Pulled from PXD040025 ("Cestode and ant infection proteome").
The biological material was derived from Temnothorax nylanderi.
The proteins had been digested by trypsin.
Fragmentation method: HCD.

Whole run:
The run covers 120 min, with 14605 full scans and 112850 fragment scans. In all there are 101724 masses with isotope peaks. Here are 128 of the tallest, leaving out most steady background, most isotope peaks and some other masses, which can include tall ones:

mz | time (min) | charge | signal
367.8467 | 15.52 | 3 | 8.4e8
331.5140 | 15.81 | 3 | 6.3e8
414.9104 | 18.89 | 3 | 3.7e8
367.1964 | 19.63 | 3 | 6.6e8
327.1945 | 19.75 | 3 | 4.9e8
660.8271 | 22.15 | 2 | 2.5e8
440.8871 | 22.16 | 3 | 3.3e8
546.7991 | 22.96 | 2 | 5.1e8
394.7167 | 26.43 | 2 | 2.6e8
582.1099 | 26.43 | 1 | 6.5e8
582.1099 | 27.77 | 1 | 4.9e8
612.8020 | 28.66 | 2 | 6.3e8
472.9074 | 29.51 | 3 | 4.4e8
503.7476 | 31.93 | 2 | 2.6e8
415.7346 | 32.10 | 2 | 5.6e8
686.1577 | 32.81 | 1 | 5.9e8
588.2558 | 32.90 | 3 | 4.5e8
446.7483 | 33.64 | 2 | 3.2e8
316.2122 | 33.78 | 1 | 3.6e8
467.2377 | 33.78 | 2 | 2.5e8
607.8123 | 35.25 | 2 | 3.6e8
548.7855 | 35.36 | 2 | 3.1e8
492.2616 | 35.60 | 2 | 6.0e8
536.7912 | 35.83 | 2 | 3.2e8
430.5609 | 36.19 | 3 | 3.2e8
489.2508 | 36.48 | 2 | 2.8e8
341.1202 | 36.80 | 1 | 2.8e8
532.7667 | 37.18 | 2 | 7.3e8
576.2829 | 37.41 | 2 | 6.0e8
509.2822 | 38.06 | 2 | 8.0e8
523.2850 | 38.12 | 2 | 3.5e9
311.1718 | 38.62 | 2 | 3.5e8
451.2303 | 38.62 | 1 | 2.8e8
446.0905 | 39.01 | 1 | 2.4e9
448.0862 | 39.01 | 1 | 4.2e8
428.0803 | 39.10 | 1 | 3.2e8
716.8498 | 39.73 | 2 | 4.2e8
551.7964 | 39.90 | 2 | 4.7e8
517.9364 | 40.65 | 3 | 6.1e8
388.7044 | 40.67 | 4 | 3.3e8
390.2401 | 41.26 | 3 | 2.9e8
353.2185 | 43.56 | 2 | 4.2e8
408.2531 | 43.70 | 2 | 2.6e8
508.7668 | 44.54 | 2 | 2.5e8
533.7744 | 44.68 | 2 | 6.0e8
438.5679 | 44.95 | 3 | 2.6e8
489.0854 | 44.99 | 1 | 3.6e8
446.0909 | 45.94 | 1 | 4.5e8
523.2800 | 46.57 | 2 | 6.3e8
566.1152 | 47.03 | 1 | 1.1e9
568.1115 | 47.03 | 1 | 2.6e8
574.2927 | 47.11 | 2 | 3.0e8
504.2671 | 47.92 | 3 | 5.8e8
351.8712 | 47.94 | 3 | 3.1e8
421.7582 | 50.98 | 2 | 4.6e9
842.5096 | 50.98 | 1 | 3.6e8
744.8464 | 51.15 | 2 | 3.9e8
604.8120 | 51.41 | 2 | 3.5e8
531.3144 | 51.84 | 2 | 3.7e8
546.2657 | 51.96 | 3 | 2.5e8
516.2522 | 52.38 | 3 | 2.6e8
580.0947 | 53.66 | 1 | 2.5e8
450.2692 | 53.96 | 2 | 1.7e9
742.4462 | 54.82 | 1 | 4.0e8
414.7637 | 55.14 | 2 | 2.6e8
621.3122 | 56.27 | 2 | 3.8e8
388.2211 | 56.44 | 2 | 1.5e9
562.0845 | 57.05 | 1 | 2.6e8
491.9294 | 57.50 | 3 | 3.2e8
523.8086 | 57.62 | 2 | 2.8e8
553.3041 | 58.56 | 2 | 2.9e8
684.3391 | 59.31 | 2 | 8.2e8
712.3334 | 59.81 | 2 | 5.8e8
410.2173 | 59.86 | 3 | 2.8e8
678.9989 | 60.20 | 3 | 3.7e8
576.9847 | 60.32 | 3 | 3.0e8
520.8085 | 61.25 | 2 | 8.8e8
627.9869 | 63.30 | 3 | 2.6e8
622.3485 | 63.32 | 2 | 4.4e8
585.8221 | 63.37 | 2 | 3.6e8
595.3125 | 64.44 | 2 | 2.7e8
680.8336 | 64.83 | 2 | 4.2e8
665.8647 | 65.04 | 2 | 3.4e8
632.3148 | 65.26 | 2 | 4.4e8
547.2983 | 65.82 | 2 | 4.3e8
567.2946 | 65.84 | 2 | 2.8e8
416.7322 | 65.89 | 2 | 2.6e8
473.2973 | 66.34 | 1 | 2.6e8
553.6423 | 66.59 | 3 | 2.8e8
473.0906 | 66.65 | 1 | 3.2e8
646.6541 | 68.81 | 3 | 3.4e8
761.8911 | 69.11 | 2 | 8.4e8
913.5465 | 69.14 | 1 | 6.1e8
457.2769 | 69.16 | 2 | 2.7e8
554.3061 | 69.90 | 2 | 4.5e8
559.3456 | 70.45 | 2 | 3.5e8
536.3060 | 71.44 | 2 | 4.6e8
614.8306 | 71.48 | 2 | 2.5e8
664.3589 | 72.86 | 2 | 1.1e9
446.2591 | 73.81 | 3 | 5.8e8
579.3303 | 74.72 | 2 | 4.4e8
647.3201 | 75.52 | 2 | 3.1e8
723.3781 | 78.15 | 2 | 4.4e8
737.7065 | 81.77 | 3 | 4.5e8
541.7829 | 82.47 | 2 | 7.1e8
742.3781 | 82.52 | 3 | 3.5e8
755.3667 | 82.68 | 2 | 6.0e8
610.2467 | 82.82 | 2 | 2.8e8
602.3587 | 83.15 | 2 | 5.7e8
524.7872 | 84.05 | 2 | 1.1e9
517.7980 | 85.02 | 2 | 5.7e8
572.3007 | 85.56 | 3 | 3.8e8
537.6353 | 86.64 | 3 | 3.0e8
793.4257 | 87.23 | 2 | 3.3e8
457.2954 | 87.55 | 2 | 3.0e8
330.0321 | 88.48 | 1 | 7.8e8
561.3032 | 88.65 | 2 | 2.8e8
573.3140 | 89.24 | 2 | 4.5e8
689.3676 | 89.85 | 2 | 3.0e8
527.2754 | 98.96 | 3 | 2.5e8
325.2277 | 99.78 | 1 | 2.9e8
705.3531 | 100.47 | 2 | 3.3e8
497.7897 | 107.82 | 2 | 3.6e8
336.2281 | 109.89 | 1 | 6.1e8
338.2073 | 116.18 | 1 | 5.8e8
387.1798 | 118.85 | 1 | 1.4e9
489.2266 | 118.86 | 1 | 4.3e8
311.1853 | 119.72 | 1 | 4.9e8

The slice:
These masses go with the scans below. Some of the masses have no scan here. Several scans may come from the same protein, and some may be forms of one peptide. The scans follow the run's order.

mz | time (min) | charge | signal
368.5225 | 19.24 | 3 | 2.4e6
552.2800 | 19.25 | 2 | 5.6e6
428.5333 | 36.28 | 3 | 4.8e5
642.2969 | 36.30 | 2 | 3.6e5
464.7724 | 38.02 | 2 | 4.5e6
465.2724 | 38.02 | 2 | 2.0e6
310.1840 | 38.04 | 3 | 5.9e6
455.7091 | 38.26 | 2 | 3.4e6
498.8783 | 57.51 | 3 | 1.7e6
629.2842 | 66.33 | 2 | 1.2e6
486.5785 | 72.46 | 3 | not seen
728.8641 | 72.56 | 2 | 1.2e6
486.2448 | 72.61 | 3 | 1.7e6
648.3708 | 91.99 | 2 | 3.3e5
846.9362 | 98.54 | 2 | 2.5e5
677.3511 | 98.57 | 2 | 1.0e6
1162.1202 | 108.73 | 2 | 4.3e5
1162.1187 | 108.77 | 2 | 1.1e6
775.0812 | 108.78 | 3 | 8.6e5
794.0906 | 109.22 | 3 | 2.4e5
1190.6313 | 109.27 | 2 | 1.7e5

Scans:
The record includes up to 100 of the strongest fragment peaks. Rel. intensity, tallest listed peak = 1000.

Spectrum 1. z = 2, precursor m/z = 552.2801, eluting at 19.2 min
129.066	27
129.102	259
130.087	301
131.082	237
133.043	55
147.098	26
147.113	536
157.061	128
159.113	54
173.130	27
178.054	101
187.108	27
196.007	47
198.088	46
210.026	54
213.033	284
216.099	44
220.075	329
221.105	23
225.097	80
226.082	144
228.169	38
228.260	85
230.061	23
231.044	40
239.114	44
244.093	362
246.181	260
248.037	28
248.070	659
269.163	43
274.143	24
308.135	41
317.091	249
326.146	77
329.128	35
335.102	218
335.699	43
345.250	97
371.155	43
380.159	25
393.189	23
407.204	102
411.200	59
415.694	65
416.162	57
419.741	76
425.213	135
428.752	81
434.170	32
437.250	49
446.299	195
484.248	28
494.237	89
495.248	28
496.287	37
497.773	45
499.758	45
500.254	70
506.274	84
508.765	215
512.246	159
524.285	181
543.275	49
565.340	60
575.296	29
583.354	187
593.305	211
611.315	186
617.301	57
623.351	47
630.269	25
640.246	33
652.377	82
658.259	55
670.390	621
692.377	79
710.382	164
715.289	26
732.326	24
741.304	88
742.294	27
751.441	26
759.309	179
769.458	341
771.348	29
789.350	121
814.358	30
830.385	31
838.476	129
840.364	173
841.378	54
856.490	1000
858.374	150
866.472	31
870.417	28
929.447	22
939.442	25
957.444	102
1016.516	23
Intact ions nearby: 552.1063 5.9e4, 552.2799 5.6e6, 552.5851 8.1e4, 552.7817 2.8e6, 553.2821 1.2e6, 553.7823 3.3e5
Annotation:
y1-H2O: 129.10
y1-NH3: 130.09
Imm-C(cam): 133.04
y1: 147.11
internal SV-CO: 159.11
internal SV: 187.11
a2: 220.08
internal HT-H2O: 221.11
internal SH: 225.10
y2-H2O: 228.17
b2-H2O: 230.06
internal HT: 239.11
y2: 246.18
b2: 248.07
internal SVS: 274.14
internal SHT-H2O: 308.14
b3-H2O: 317.09
internal SHT: 326.15
b3: 335.10
y6++: 335.70
y3: 345.25
b7-H2O++: 371.16
b7++: 380.16
internal SVSH: 411.20
b4-H2O: 416.16
y8-H2O++: 419.74
internal VSHT: 425.21
y8++: 428.75
b4: 434.17
internal HTVV: 437.25
y4: 446.30
y9-H2O++: 499.76
y9-NH3++: 500.25
y9++: 508.77
precursor-H2O++: 543.28
y5-H2O: 565.34
y5: 583.35
a6: 630.27
b6-H2O: 640.25
y6-H2O: 652.38
b6: 658.26
y6: 670.39
b7-H2O: 741.30
y7-H2O: 751.44
b7: 759.31
y7: 769.46
a8: 830.39
y8-H2O: 838.48
b8-H2O: 840.36
y8: 856.49
b8: 858.37
a9: 929.45
b9-H2O: 939.44
b9: 957.44
y9: 1016.52
Possible identities:
- SC[Carbamidomethyl]SVSHTVVK - 99%
From: Uncharacterized protein LOC112459757 isoform X1 (LOC112459757, A0A6J1QGM3, Temnothorax curvispinosus)

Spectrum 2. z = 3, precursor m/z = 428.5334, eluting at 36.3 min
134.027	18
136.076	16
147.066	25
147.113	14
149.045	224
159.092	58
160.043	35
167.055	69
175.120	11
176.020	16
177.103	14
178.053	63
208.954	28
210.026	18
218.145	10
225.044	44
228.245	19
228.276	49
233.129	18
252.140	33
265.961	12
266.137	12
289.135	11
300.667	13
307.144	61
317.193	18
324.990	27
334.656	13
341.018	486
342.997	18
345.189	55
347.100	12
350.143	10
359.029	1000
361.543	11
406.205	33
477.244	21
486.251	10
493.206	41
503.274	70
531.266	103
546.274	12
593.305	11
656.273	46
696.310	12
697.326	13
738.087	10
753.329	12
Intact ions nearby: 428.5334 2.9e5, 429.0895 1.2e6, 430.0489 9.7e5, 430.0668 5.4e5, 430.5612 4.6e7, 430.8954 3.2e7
Annotation:
Imm-Y: 136.08
y1: 147.11
Imm-W: 159.09
b4++: 266.14
y2-H2O: 289.14
y2: 307.14
a3: 317.19
b3: 345.19
y4: 493.21
a4: 503.27
b4: 531.27
y5: 656.27
y6: 753.33
Possible identities:
- RTSWPYGEC[Carbamidomethyl]K - 90%
From: Uncharacterized protein LOC112459757 isoform X1 (LOC112459757, A0A6J1QGM3, Temnothorax curvispinosus)

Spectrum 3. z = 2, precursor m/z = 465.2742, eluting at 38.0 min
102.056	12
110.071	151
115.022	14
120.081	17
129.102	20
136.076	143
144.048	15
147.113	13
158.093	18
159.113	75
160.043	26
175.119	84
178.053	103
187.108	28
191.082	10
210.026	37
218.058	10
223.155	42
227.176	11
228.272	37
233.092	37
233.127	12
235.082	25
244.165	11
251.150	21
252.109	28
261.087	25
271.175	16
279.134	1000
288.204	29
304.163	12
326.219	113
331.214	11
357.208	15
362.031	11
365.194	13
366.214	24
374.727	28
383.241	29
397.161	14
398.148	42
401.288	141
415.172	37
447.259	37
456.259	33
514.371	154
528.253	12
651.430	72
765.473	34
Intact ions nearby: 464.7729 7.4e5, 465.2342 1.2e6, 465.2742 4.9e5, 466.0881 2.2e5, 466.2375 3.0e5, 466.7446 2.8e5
Annotation:
Imm-H: 110.07
Imm-Y: 136.08
y1-NH3: 158.09
y1: 175.12
internal HI-CO: 223.16
internal II: 227.18
internal HI: 251.15
internal NH: 252.11
b2-NH3: 261.09
y2-NH3: 271.18
y2: 288.20
y5++: 326.22
internal NHI: 365.19
y6-NH3++: 374.73
y6++: 383.24
b3-H2O: 397.16
b3-NH3: 398.15
y3: 401.29
b3: 415.17
precursor-NH3++: 456.26
y4: 514.37
b4: 528.25
y5: 651.43
y6: 765.47
Possible identities:
- YNHIILR at M+1 - 99%
From: Uncharacterized protein LOC112459757 isoform X1 (LOC112459757, A0A6J1QGM3, Temnothorax curvispinosus)

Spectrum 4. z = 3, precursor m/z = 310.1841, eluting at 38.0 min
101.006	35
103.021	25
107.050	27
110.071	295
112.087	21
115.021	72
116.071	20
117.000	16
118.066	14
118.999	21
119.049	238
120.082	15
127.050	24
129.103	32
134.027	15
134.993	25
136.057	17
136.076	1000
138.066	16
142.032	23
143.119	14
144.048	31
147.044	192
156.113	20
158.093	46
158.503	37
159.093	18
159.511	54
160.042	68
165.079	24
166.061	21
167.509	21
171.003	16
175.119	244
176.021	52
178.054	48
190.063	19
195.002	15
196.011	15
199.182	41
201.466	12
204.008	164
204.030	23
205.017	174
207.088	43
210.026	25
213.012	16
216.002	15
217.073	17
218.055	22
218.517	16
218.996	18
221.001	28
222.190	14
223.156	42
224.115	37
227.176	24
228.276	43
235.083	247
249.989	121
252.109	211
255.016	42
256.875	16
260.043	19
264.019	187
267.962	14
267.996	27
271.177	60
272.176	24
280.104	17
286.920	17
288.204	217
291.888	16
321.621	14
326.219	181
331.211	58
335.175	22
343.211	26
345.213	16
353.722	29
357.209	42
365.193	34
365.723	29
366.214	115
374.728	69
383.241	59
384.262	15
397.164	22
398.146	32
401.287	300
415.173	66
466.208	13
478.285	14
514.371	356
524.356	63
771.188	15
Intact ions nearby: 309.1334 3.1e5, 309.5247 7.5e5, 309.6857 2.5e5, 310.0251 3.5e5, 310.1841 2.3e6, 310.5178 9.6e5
Annotation:
Imm-H: 110.07
Imm-R-NH3: 112.09
Imm-Y: 136.08
y1-NH3: 158.09
y1: 175.12
internal II-CO: 199.18
internal NH-CO: 224.12
internal II: 227.18
internal NH: 252.11
y2-NH3: 271.18
y2: 288.20
y5++: 326.22
internal NHI: 365.19
y6-NH3++: 374.73
y6++: 383.24
y3-NH3: 384.26
b3-H2O: 397.16
b3-NH3: 398.15
y3: 401.29
b3: 415.17
y4: 514.37
Possible identities:
- YNHIILR - 98%
From: Uncharacterized protein LOC112459757 isoform X1 (LOC112459757, A0A6J1QGM3, Temnothorax curvispinosus)

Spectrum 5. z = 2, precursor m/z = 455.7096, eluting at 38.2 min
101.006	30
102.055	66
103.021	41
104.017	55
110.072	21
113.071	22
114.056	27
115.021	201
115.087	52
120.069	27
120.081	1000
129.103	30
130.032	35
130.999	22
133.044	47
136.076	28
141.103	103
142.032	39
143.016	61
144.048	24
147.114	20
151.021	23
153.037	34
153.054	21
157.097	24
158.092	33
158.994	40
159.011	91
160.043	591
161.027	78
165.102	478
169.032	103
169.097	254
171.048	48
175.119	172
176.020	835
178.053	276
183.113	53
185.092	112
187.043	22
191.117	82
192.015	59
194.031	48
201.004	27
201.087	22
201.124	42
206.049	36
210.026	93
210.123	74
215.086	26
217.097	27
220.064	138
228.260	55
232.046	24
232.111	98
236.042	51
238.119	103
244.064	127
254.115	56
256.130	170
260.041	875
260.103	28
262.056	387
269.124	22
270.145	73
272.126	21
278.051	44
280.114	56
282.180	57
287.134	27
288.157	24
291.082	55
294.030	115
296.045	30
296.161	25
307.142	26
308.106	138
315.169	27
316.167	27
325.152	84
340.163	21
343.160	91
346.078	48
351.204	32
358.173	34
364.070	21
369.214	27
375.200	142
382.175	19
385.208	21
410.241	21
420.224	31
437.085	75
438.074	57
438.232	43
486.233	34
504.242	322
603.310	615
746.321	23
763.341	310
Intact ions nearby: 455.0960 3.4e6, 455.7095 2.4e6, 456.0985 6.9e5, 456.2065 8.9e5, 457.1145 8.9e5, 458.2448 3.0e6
Annotation:
Imm-E: 102.06
Imm-F: 120.08
Imm-C(cam): 133.04
y1-NH3: 158.09
y1: 175.12
a2: 280.11
y2-NH3: 287.13
b2: 308.11
y3-NH3: 358.17
y3: 375.20
y6++: 382.18
y4-H2O: 486.23
y4: 504.24
y5: 603.31
y6-NH3: 746.32
y6: 763.34
Possible identities:
- FC[Carbamidomethyl]VEAER - 99%
From: Uncharacterized protein LOC112459757 isoform X1 (LOC112459757, A0A6J1QGM3, Temnothorax curvispinosus)

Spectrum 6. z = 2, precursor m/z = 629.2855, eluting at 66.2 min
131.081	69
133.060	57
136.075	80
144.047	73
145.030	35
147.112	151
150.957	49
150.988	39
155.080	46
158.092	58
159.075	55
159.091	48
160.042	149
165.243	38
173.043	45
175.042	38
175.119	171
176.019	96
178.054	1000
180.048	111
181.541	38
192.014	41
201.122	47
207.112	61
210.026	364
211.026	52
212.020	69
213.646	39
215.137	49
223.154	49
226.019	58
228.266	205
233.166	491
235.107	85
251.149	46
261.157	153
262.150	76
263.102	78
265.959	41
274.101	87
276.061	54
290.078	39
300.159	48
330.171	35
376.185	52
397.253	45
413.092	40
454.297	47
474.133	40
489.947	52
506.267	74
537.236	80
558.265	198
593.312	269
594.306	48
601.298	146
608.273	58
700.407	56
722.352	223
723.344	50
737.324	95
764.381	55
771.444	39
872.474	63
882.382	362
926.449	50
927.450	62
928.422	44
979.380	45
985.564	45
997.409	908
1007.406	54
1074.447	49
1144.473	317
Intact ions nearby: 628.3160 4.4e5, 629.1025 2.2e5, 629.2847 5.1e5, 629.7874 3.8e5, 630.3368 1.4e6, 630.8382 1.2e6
Annotation:
y1-NH3: 158.09
y1: 175.12
a2: 233.17
b2: 261.16
y2: 262.15
b3: 376.19
y4: 506.27
y5: 593.31
y6: 722.35
y7: 882.38
y8-H2O: 979.38
y8: 997.41
y9: 1144.47
Possible identities:
- IFDC[Carbamidomethyl]ESMISR - 99%
From: Uncharacterized protein LOC112459757 isoform X1 (LOC112459757, A0A6J1QGM3, Temnothorax curvispinosus)

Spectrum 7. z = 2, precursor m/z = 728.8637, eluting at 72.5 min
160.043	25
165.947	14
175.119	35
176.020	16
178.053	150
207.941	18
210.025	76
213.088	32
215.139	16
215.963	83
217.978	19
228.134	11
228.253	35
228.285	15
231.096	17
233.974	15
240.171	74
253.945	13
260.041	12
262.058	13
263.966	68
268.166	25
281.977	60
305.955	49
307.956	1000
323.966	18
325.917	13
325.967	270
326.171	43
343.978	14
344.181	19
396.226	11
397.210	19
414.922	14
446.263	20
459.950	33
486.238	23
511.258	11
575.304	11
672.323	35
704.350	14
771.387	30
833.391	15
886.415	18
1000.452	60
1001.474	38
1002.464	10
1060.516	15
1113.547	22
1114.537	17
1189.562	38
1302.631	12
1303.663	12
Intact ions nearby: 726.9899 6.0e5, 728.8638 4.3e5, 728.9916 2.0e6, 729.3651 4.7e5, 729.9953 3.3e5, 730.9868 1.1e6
Annotation:
y1: 175.12
b2-H2O: 213.09
b2: 231.10
b3-H2O: 326.17
b3: 344.18
y4: 486.24
y5: 672.32
y6: 771.39
y7: 886.42
y8: 1000.45
y9: 1113.55
Possible identities:
- ETLINDVWSSHR - 90%
From: Uncharacterized protein LOC112459757 isoform X1 (LOC112459757, A0A6J1QGM3, Temnothorax curvispinosus)

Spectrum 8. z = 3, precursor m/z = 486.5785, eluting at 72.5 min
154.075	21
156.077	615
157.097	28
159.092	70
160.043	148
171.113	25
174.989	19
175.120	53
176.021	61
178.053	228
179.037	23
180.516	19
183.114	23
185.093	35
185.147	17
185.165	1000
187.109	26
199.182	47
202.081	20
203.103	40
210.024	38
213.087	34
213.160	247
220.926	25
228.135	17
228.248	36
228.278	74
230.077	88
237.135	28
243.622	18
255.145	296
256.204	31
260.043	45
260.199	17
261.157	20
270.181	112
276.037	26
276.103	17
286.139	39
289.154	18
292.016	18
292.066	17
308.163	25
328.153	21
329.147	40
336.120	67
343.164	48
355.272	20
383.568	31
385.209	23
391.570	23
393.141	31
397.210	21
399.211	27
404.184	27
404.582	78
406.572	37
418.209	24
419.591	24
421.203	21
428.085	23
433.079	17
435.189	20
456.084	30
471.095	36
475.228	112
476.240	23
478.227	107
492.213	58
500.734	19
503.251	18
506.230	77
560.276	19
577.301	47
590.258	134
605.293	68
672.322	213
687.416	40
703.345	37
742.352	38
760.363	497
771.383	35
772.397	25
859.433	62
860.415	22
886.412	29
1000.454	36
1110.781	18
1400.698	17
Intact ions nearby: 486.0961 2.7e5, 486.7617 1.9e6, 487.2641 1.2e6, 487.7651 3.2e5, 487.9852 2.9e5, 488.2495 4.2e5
Annotation:
Imm-W: 159.09
y1: 175.12
a2: 203.10
b2-H2O: 213.09
y4++: 243.62
y5-NH3++: 328.15
y3: 399.21
y8-NH3++: 492.21
y8++: 500.73
y10-NH3++: 605.29
y5: 672.32
y6: 771.38
y7: 886.41
y8: 1000.45
Possible identities:
- ETLINDVWSSHR at M+1 - 75%
From: Uncharacterized protein LOC112459757 isoform X1 (LOC112459757, A0A6J1QGM3, Temnothorax curvispinosus), if the peptide is right

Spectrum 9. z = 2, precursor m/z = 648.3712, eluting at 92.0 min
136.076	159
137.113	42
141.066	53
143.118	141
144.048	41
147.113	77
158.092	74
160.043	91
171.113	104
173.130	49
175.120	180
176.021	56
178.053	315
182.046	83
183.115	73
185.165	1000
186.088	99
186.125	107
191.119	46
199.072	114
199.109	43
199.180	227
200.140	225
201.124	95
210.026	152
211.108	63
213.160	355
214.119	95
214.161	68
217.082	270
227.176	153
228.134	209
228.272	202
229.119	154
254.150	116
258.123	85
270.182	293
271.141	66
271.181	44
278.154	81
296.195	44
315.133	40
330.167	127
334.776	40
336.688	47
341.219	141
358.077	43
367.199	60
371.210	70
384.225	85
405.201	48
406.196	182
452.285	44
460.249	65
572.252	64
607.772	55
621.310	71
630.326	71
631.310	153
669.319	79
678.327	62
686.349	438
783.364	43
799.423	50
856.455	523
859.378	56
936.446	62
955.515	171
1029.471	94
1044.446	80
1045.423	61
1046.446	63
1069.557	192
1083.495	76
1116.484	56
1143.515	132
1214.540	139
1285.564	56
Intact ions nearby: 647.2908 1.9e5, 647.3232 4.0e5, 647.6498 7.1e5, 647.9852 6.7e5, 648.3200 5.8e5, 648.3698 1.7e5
Annotation:
y1-NH3: 158.09
y1: 175.12
a2: 199.18
b2: 227.18
internal VGL: 270.18
internal NVG: 271.14
b3: 341.22
internal LNVG: 384.23
y4: 460.25
y6-NH3: 669.32
y6: 686.35
y7: 799.42
y8: 856.46
y9: 955.52
y10: 1069.56
Possible identities:
- ILNVGLPELGDR - 99%
From: Uncharacterized protein LOC112459757 isoform X1 (LOC112459757, A0A6J1QGM3, Temnothorax curvispinosus)

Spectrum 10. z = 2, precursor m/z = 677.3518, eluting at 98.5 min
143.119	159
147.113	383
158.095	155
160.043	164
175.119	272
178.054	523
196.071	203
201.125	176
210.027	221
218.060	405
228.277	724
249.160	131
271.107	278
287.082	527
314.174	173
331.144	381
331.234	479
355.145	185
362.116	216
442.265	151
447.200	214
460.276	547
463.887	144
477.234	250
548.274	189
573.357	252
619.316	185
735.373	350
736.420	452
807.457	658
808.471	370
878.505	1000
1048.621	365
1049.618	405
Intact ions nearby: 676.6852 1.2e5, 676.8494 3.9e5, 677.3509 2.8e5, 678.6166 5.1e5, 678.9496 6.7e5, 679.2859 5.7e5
Annotation:
y1: 147.11
internal C[Carbamidomethyl]G: 218.06
b3-H2O: 287.08
internal C[Carbamidomethyl]GL: 331.14
y3: 331.23
b4: 362.12
y4-H2O: 442.27
y4: 460.28
internal AYIE: 477.23
y5: 573.36
y6: 736.42
y7: 807.46
y8: 878.51
y10: 1048.62
y10 isotope: 1049.62
Possible identities:
- GSC[Carbamidomethyl]GLAAYIEALK at M+1 - 99%
From: Uncharacterized protein LOC112459757 isoform X1 (LOC112459757, A0A6J1QGM3, Temnothorax curvispinosus)

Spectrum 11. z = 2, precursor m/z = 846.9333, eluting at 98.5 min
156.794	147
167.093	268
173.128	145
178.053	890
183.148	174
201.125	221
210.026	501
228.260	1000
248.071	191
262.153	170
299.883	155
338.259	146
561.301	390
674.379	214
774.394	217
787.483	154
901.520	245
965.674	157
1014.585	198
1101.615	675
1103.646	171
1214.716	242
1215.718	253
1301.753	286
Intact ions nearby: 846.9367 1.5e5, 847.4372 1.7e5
Annotation:
b2: 248.07
y2: 262.15
y5: 561.30
y6: 674.38
y7: 787.48
y8: 901.52
y9: 1014.59
y10: 1101.62
y11: 1214.72
y11 isotope: 1215.72
y12: 1301.75
Possible identities:
- C[Carbamidomethyl]SGSSISLNLIGEISR - 99%
From: Uncharacterized protein LOC112459757 isoform X1 (LOC112459757, A0A6J1QGM3, Temnothorax curvispinosus)

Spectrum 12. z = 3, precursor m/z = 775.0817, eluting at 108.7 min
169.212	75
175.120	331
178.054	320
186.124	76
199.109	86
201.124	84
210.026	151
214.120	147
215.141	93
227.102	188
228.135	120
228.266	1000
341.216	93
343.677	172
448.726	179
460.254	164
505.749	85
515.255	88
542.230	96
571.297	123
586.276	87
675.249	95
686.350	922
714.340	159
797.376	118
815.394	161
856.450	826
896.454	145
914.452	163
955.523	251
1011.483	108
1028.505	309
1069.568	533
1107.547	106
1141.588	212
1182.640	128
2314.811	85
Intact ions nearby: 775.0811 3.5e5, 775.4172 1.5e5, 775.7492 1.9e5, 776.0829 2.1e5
Compared with scan 9, this peptide measures about 1027.50 Da heavier. The peaks in common include scan 9's y1, y4, y6, y8, y9 and y10.
Annotation:
y1: 175.12
internal VN-CO: 186.12
internal PE-CO: 199.11
internal TV: 201.12
internal VN: 214.12
internal PE: 227.10
internal NL: 228.14
y6++: 343.68
y4: 460.25
b6: 586.28
y6: 686.35
b7: 714.34
b8-H2O: 797.38
b8: 815.39
y8: 856.45
b9-H2O: 896.45
b9: 914.45
y9: 955.52
b10-NH3: 1011.48
b10: 1028.51
y10: 1069.57
b11: 1141.59
y11: 1182.64
Possible identities:
- SPSSNLQTVNILNVGLPELGDR - 95%
From: Uncharacterized protein LOC112459757 isoform X1 (LOC112459757, A0A6J1QGM3, Temnothorax curvispinosus)

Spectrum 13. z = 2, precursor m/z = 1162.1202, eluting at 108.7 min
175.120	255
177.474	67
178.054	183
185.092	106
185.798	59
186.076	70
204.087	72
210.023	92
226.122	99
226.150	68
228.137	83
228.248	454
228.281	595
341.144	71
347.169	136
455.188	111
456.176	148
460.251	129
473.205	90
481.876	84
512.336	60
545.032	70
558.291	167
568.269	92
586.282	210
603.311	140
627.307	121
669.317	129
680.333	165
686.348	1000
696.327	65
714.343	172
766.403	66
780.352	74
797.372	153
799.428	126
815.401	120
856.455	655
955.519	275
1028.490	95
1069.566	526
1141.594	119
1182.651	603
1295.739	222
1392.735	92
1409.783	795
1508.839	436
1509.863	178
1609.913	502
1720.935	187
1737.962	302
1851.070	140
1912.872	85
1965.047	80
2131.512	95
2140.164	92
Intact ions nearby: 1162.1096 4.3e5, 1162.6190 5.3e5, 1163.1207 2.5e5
The same neutral mass as scan 12, in a different charge state and at about the same time. Recurring here: that scan's b11, y1, y4, y6, y8, y9, y10 and y11.
Annotation:
y1: 175.12
b2: 185.09
internal NL: 228.14
b4-H2O: 341.14
y3: 347.17
b5-H2O: 455.19
b5-NH3: 456.18
y4: 460.25
b5: 473.21
a6: 558.29
b6-H2O: 568.27
b6: 586.28
internal PSSNLQ: 627.31
y6-NH3: 669.32
y6: 686.35
b7-H2O: 696.33
b7: 714.34
b8-H2O: 797.37
y7: 799.43
b8: 815.40
y8: 856.46
y9: 955.52
b10: 1028.49
y10: 1069.57
b11: 1141.59
y11: 1182.65
y12: 1295.74
y13-NH3: 1392.74
y13: 1409.78
y14: 1508.84
y15: 1609.91
y16-NH3: 1720.94
y16: 1737.96
y17: 1851.07
y18: 1965.05
Possible identities:
- SPSSNLQTVNILNVGLPELGDR - 99%
From: Uncharacterized protein LOC112459757 isoform X1 (LOC112459757, A0A6J1QGM3, Temnothorax curvispinosus)

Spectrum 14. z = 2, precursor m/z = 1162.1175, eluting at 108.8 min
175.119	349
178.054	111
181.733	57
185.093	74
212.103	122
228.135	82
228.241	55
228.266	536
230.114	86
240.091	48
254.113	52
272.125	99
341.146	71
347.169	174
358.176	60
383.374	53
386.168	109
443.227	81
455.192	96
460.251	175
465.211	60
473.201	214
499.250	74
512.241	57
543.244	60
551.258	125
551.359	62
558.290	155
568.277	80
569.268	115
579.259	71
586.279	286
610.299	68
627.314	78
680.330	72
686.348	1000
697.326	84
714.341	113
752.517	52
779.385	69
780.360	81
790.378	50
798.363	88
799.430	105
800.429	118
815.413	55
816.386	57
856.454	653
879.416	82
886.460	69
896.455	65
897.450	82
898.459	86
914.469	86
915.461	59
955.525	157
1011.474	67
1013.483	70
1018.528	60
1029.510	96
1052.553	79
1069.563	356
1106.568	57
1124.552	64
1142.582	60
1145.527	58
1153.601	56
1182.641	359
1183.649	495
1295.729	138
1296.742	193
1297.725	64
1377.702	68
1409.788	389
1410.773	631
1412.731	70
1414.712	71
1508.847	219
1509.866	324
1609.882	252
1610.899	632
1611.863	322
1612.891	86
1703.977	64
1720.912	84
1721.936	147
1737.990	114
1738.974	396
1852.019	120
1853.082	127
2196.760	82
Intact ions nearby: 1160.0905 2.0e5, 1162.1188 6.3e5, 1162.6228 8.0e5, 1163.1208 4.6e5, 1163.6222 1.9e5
Same neutral mass as scan 12, at another charge and at about the same time. The peaks in common include that scan's b9, y1, y4, y6, y8, y9, y10 and y11.
Annotation:
y1: 175.12
b2: 185.09
internal QT-H2O: 212.10
internal NL: 228.14
internal QT: 230.11
b3-H2O: 254.11
b3: 272.13
b4-H2O: 341.15
y3: 347.17
internal PSSN: 386.17
y4-NH3: 443.23
b5-H2O: 455.19
y4: 460.25
b5: 473.20
internal PSSNL: 499.25
a6: 558.29
b6-H2O: 568.28
b6: 586.28
internal PSSNLQ: 627.31
y6: 686.35
b7-NH3: 697.33
b7: 714.34
b8-NH3: 798.36
y7: 799.43
y8: 856.45
a9: 886.46
b9-H2O: 896.46
b9: 914.47
y9: 955.53
b10-NH3: 1011.47
y10-NH3: 1052.55
y10: 1069.56
b11-NH3: 1124.55
precursor-NH3++: 1153.60
y11: 1182.64
y11 isotope: 1183.65
y12: 1295.73
y12 isotope: 1296.74
y13: 1409.79
y14: 1508.85
y15: 1609.88
y16-NH3: 1720.91
Possible identities:
- SPSSNLQTVNILNVGLPELGDR - 99%
From: Uncharacterized protein LOC112459757 isoform X1 (LOC112459757, A0A6J1QGM3, Temnothorax curvispinosus)

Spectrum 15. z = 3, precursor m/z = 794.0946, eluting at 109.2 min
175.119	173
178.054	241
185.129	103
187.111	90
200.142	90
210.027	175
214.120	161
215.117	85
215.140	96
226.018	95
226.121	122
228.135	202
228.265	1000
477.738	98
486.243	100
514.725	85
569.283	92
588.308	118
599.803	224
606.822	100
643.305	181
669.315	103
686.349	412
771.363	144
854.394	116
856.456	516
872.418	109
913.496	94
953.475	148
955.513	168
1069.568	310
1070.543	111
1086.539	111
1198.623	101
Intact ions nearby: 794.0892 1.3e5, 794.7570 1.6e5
Annotation:
y1: 175.12
internal NL-CO: 200.14
a2: 214.12
internal NL: 228.14
b6: 643.31
y6-NH3: 669.32
y6: 686.35
b7: 771.36
b8-H2O: 854.39
y8: 856.46
b8: 872.42
b9-H2O: 953.48
y9: 955.51
y10: 1069.57
b11: 1198.62
Possible identities:
- [Carbamidomethyl]-SPSSNLQTVNILNVGLPELGDR - 30%
From: Uncharacterized protein LOC112459757 isoform X1 (LOC112459757, A0A6J1QGM3, Temnothorax curvispinosus), if the peptide is right

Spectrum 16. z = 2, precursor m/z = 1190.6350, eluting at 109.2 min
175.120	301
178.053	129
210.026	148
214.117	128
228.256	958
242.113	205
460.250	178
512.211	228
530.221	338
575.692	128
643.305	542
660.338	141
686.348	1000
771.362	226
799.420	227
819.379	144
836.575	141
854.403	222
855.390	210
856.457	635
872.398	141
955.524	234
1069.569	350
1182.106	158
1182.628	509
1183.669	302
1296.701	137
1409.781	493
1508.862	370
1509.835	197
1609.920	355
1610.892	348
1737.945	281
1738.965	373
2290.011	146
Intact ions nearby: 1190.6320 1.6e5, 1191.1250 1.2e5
Relative to scan 13, the neutral mass is about 57.03 Da heavier. Recurring here: scan 13's y8, y9, y10, y11, y13, y14, y15 and y16. Moved by the same mass: scan 13's b5 to 530.22, b6 to 643.31, b7 to 771.36.
Annotation:
y1: 175.12
a2: 214.12
b2: 242.11
y4: 460.25
b5-H2O: 512.21
b5: 530.22
b6: 643.31
y6: 686.35
b7: 771.36
y7: 799.42
b8-H2O: 854.40
b8-NH3: 855.39
y8: 856.46
b8: 872.40
y9: 955.52
y10: 1069.57
precursor-NH3++: 1182.11
y11: 1182.63
y13: 1409.78
y14: 1508.86
y15: 1609.92
y16: 1737.95
Possible identities:
- [Carbamidomethyl]-SPSSNLQTVNILNVGLPELGDR - 70%
From: Uncharacterized protein LOC112459757 isoform X1 (LOC112459757, A0A6J1QGM3, Temnothorax curvispinosus), if the peptide is right

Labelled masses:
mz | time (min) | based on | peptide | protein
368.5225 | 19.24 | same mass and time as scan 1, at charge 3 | SC[Carbamidomethyl]SVSHTVVK | Uncharacterized protein LOC112459757 isoform X1 (A0A6J1QGM3)
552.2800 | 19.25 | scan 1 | SC[Carbamidomethyl]SVSHTVVK | Uncharacterized protein LOC112459757 isoform X1 (A0A6J1QGM3)
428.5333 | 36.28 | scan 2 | RTSWPYGEC[Carbamidomethyl]K | Uncharacterized protein LOC112459757 isoform X1 (A0A6J1QGM3)
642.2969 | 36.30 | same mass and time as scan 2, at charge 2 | RTSWPYGEC[Carbamidomethyl]K | Uncharacterized protein LOC112459757 isoform X1 (A0A6J1QGM3)
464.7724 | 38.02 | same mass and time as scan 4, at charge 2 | YNHIILR | Uncharacterized protein LOC112459757 isoform X1 (A0A6J1QGM3)
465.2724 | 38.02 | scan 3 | YNHIILR at M+1 | Uncharacterized protein LOC112459757 isoform X1 (A0A6J1QGM3)
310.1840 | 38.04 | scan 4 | YNHIILR | Uncharacterized protein LOC112459757 isoform X1 (A0A6J1QGM3)
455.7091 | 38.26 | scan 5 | FC[Carbamidomethyl]VEAER | Uncharacterized protein LOC112459757 isoform X1 (A0A6J1QGM3)
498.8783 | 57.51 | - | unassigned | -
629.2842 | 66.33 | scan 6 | IFDC[Carbamidomethyl]ESMISR | Uncharacterized protein LOC112459757 isoform X1 (A0A6J1QGM3)
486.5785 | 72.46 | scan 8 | ETLINDVWSSHR at M+1 (uncertain) | Uncharacterized protein LOC112459757 isoform X1 (A0A6J1QGM3), if the peptide is right
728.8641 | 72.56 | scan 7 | ETLINDVWSSHR | Uncharacterized protein LOC112459757 isoform X1 (A0A6J1QGM3)
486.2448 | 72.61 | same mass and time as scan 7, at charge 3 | ETLINDVWSSHR | Uncharacterized protein LOC112459757 isoform X1 (A0A6J1QGM3)
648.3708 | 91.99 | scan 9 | ILNVGLPELGDR | Uncharacterized protein LOC112459757 isoform X1 (A0A6J1QGM3)
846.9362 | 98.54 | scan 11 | C[Carbamidomethyl]SGSSISLNLIGEISR | Uncharacterized protein LOC112459757 isoform X1 (A0A6J1QGM3)
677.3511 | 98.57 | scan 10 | GSC[Carbamidomethyl]GLAAYIEALK at M+1 | Uncharacterized protein LOC112459757 isoform X1 (A0A6J1QGM3)
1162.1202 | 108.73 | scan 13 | SPSSNLQTVNILNVGLPELGDR | Uncharacterized protein LOC112459757 isoform X1 (A0A6J1QGM3)
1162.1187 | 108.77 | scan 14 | SPSSNLQTVNILNVGLPELGDR | Uncharacterized protein LOC112459757 isoform X1 (A0A6J1QGM3)
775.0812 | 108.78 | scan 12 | SPSSNLQTVNILNVGLPELGDR | Uncharacterized protein LOC112459757 isoform X1 (A0A6J1QGM3)
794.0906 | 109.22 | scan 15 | [Carbamidomethyl]-SPSSNLQTVNILNVGLPELGDR (only a guess) | Uncharacterized protein LOC112459757 isoform X1 (A0A6J1QGM3), if the peptide is right
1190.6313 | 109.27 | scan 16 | [Carbamidomethyl]-SPSSNLQTVNILNVGLPELGDR (uncertain) | Uncharacterized protein LOC112459757 isoform X1 (A0A6J1QGM3), if the peptide is right

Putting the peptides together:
- Scans 1, 2, 3, 4, 5, 6, 7, 9, 10, 11, 12, 13 and 14: 10 peptides of Uncharacterized protein LOC112459757 isoform X1 (LOC112459757, A0A6J1QGM3, Temnothorax curvispinosus). These scans cover residues 820-826, 910-941, 946-967, 997-1009, 1076-1082, 1117-1132 and 1140-1149 of its 1420 residues. Scans 8, 15 and 16 may belong here too.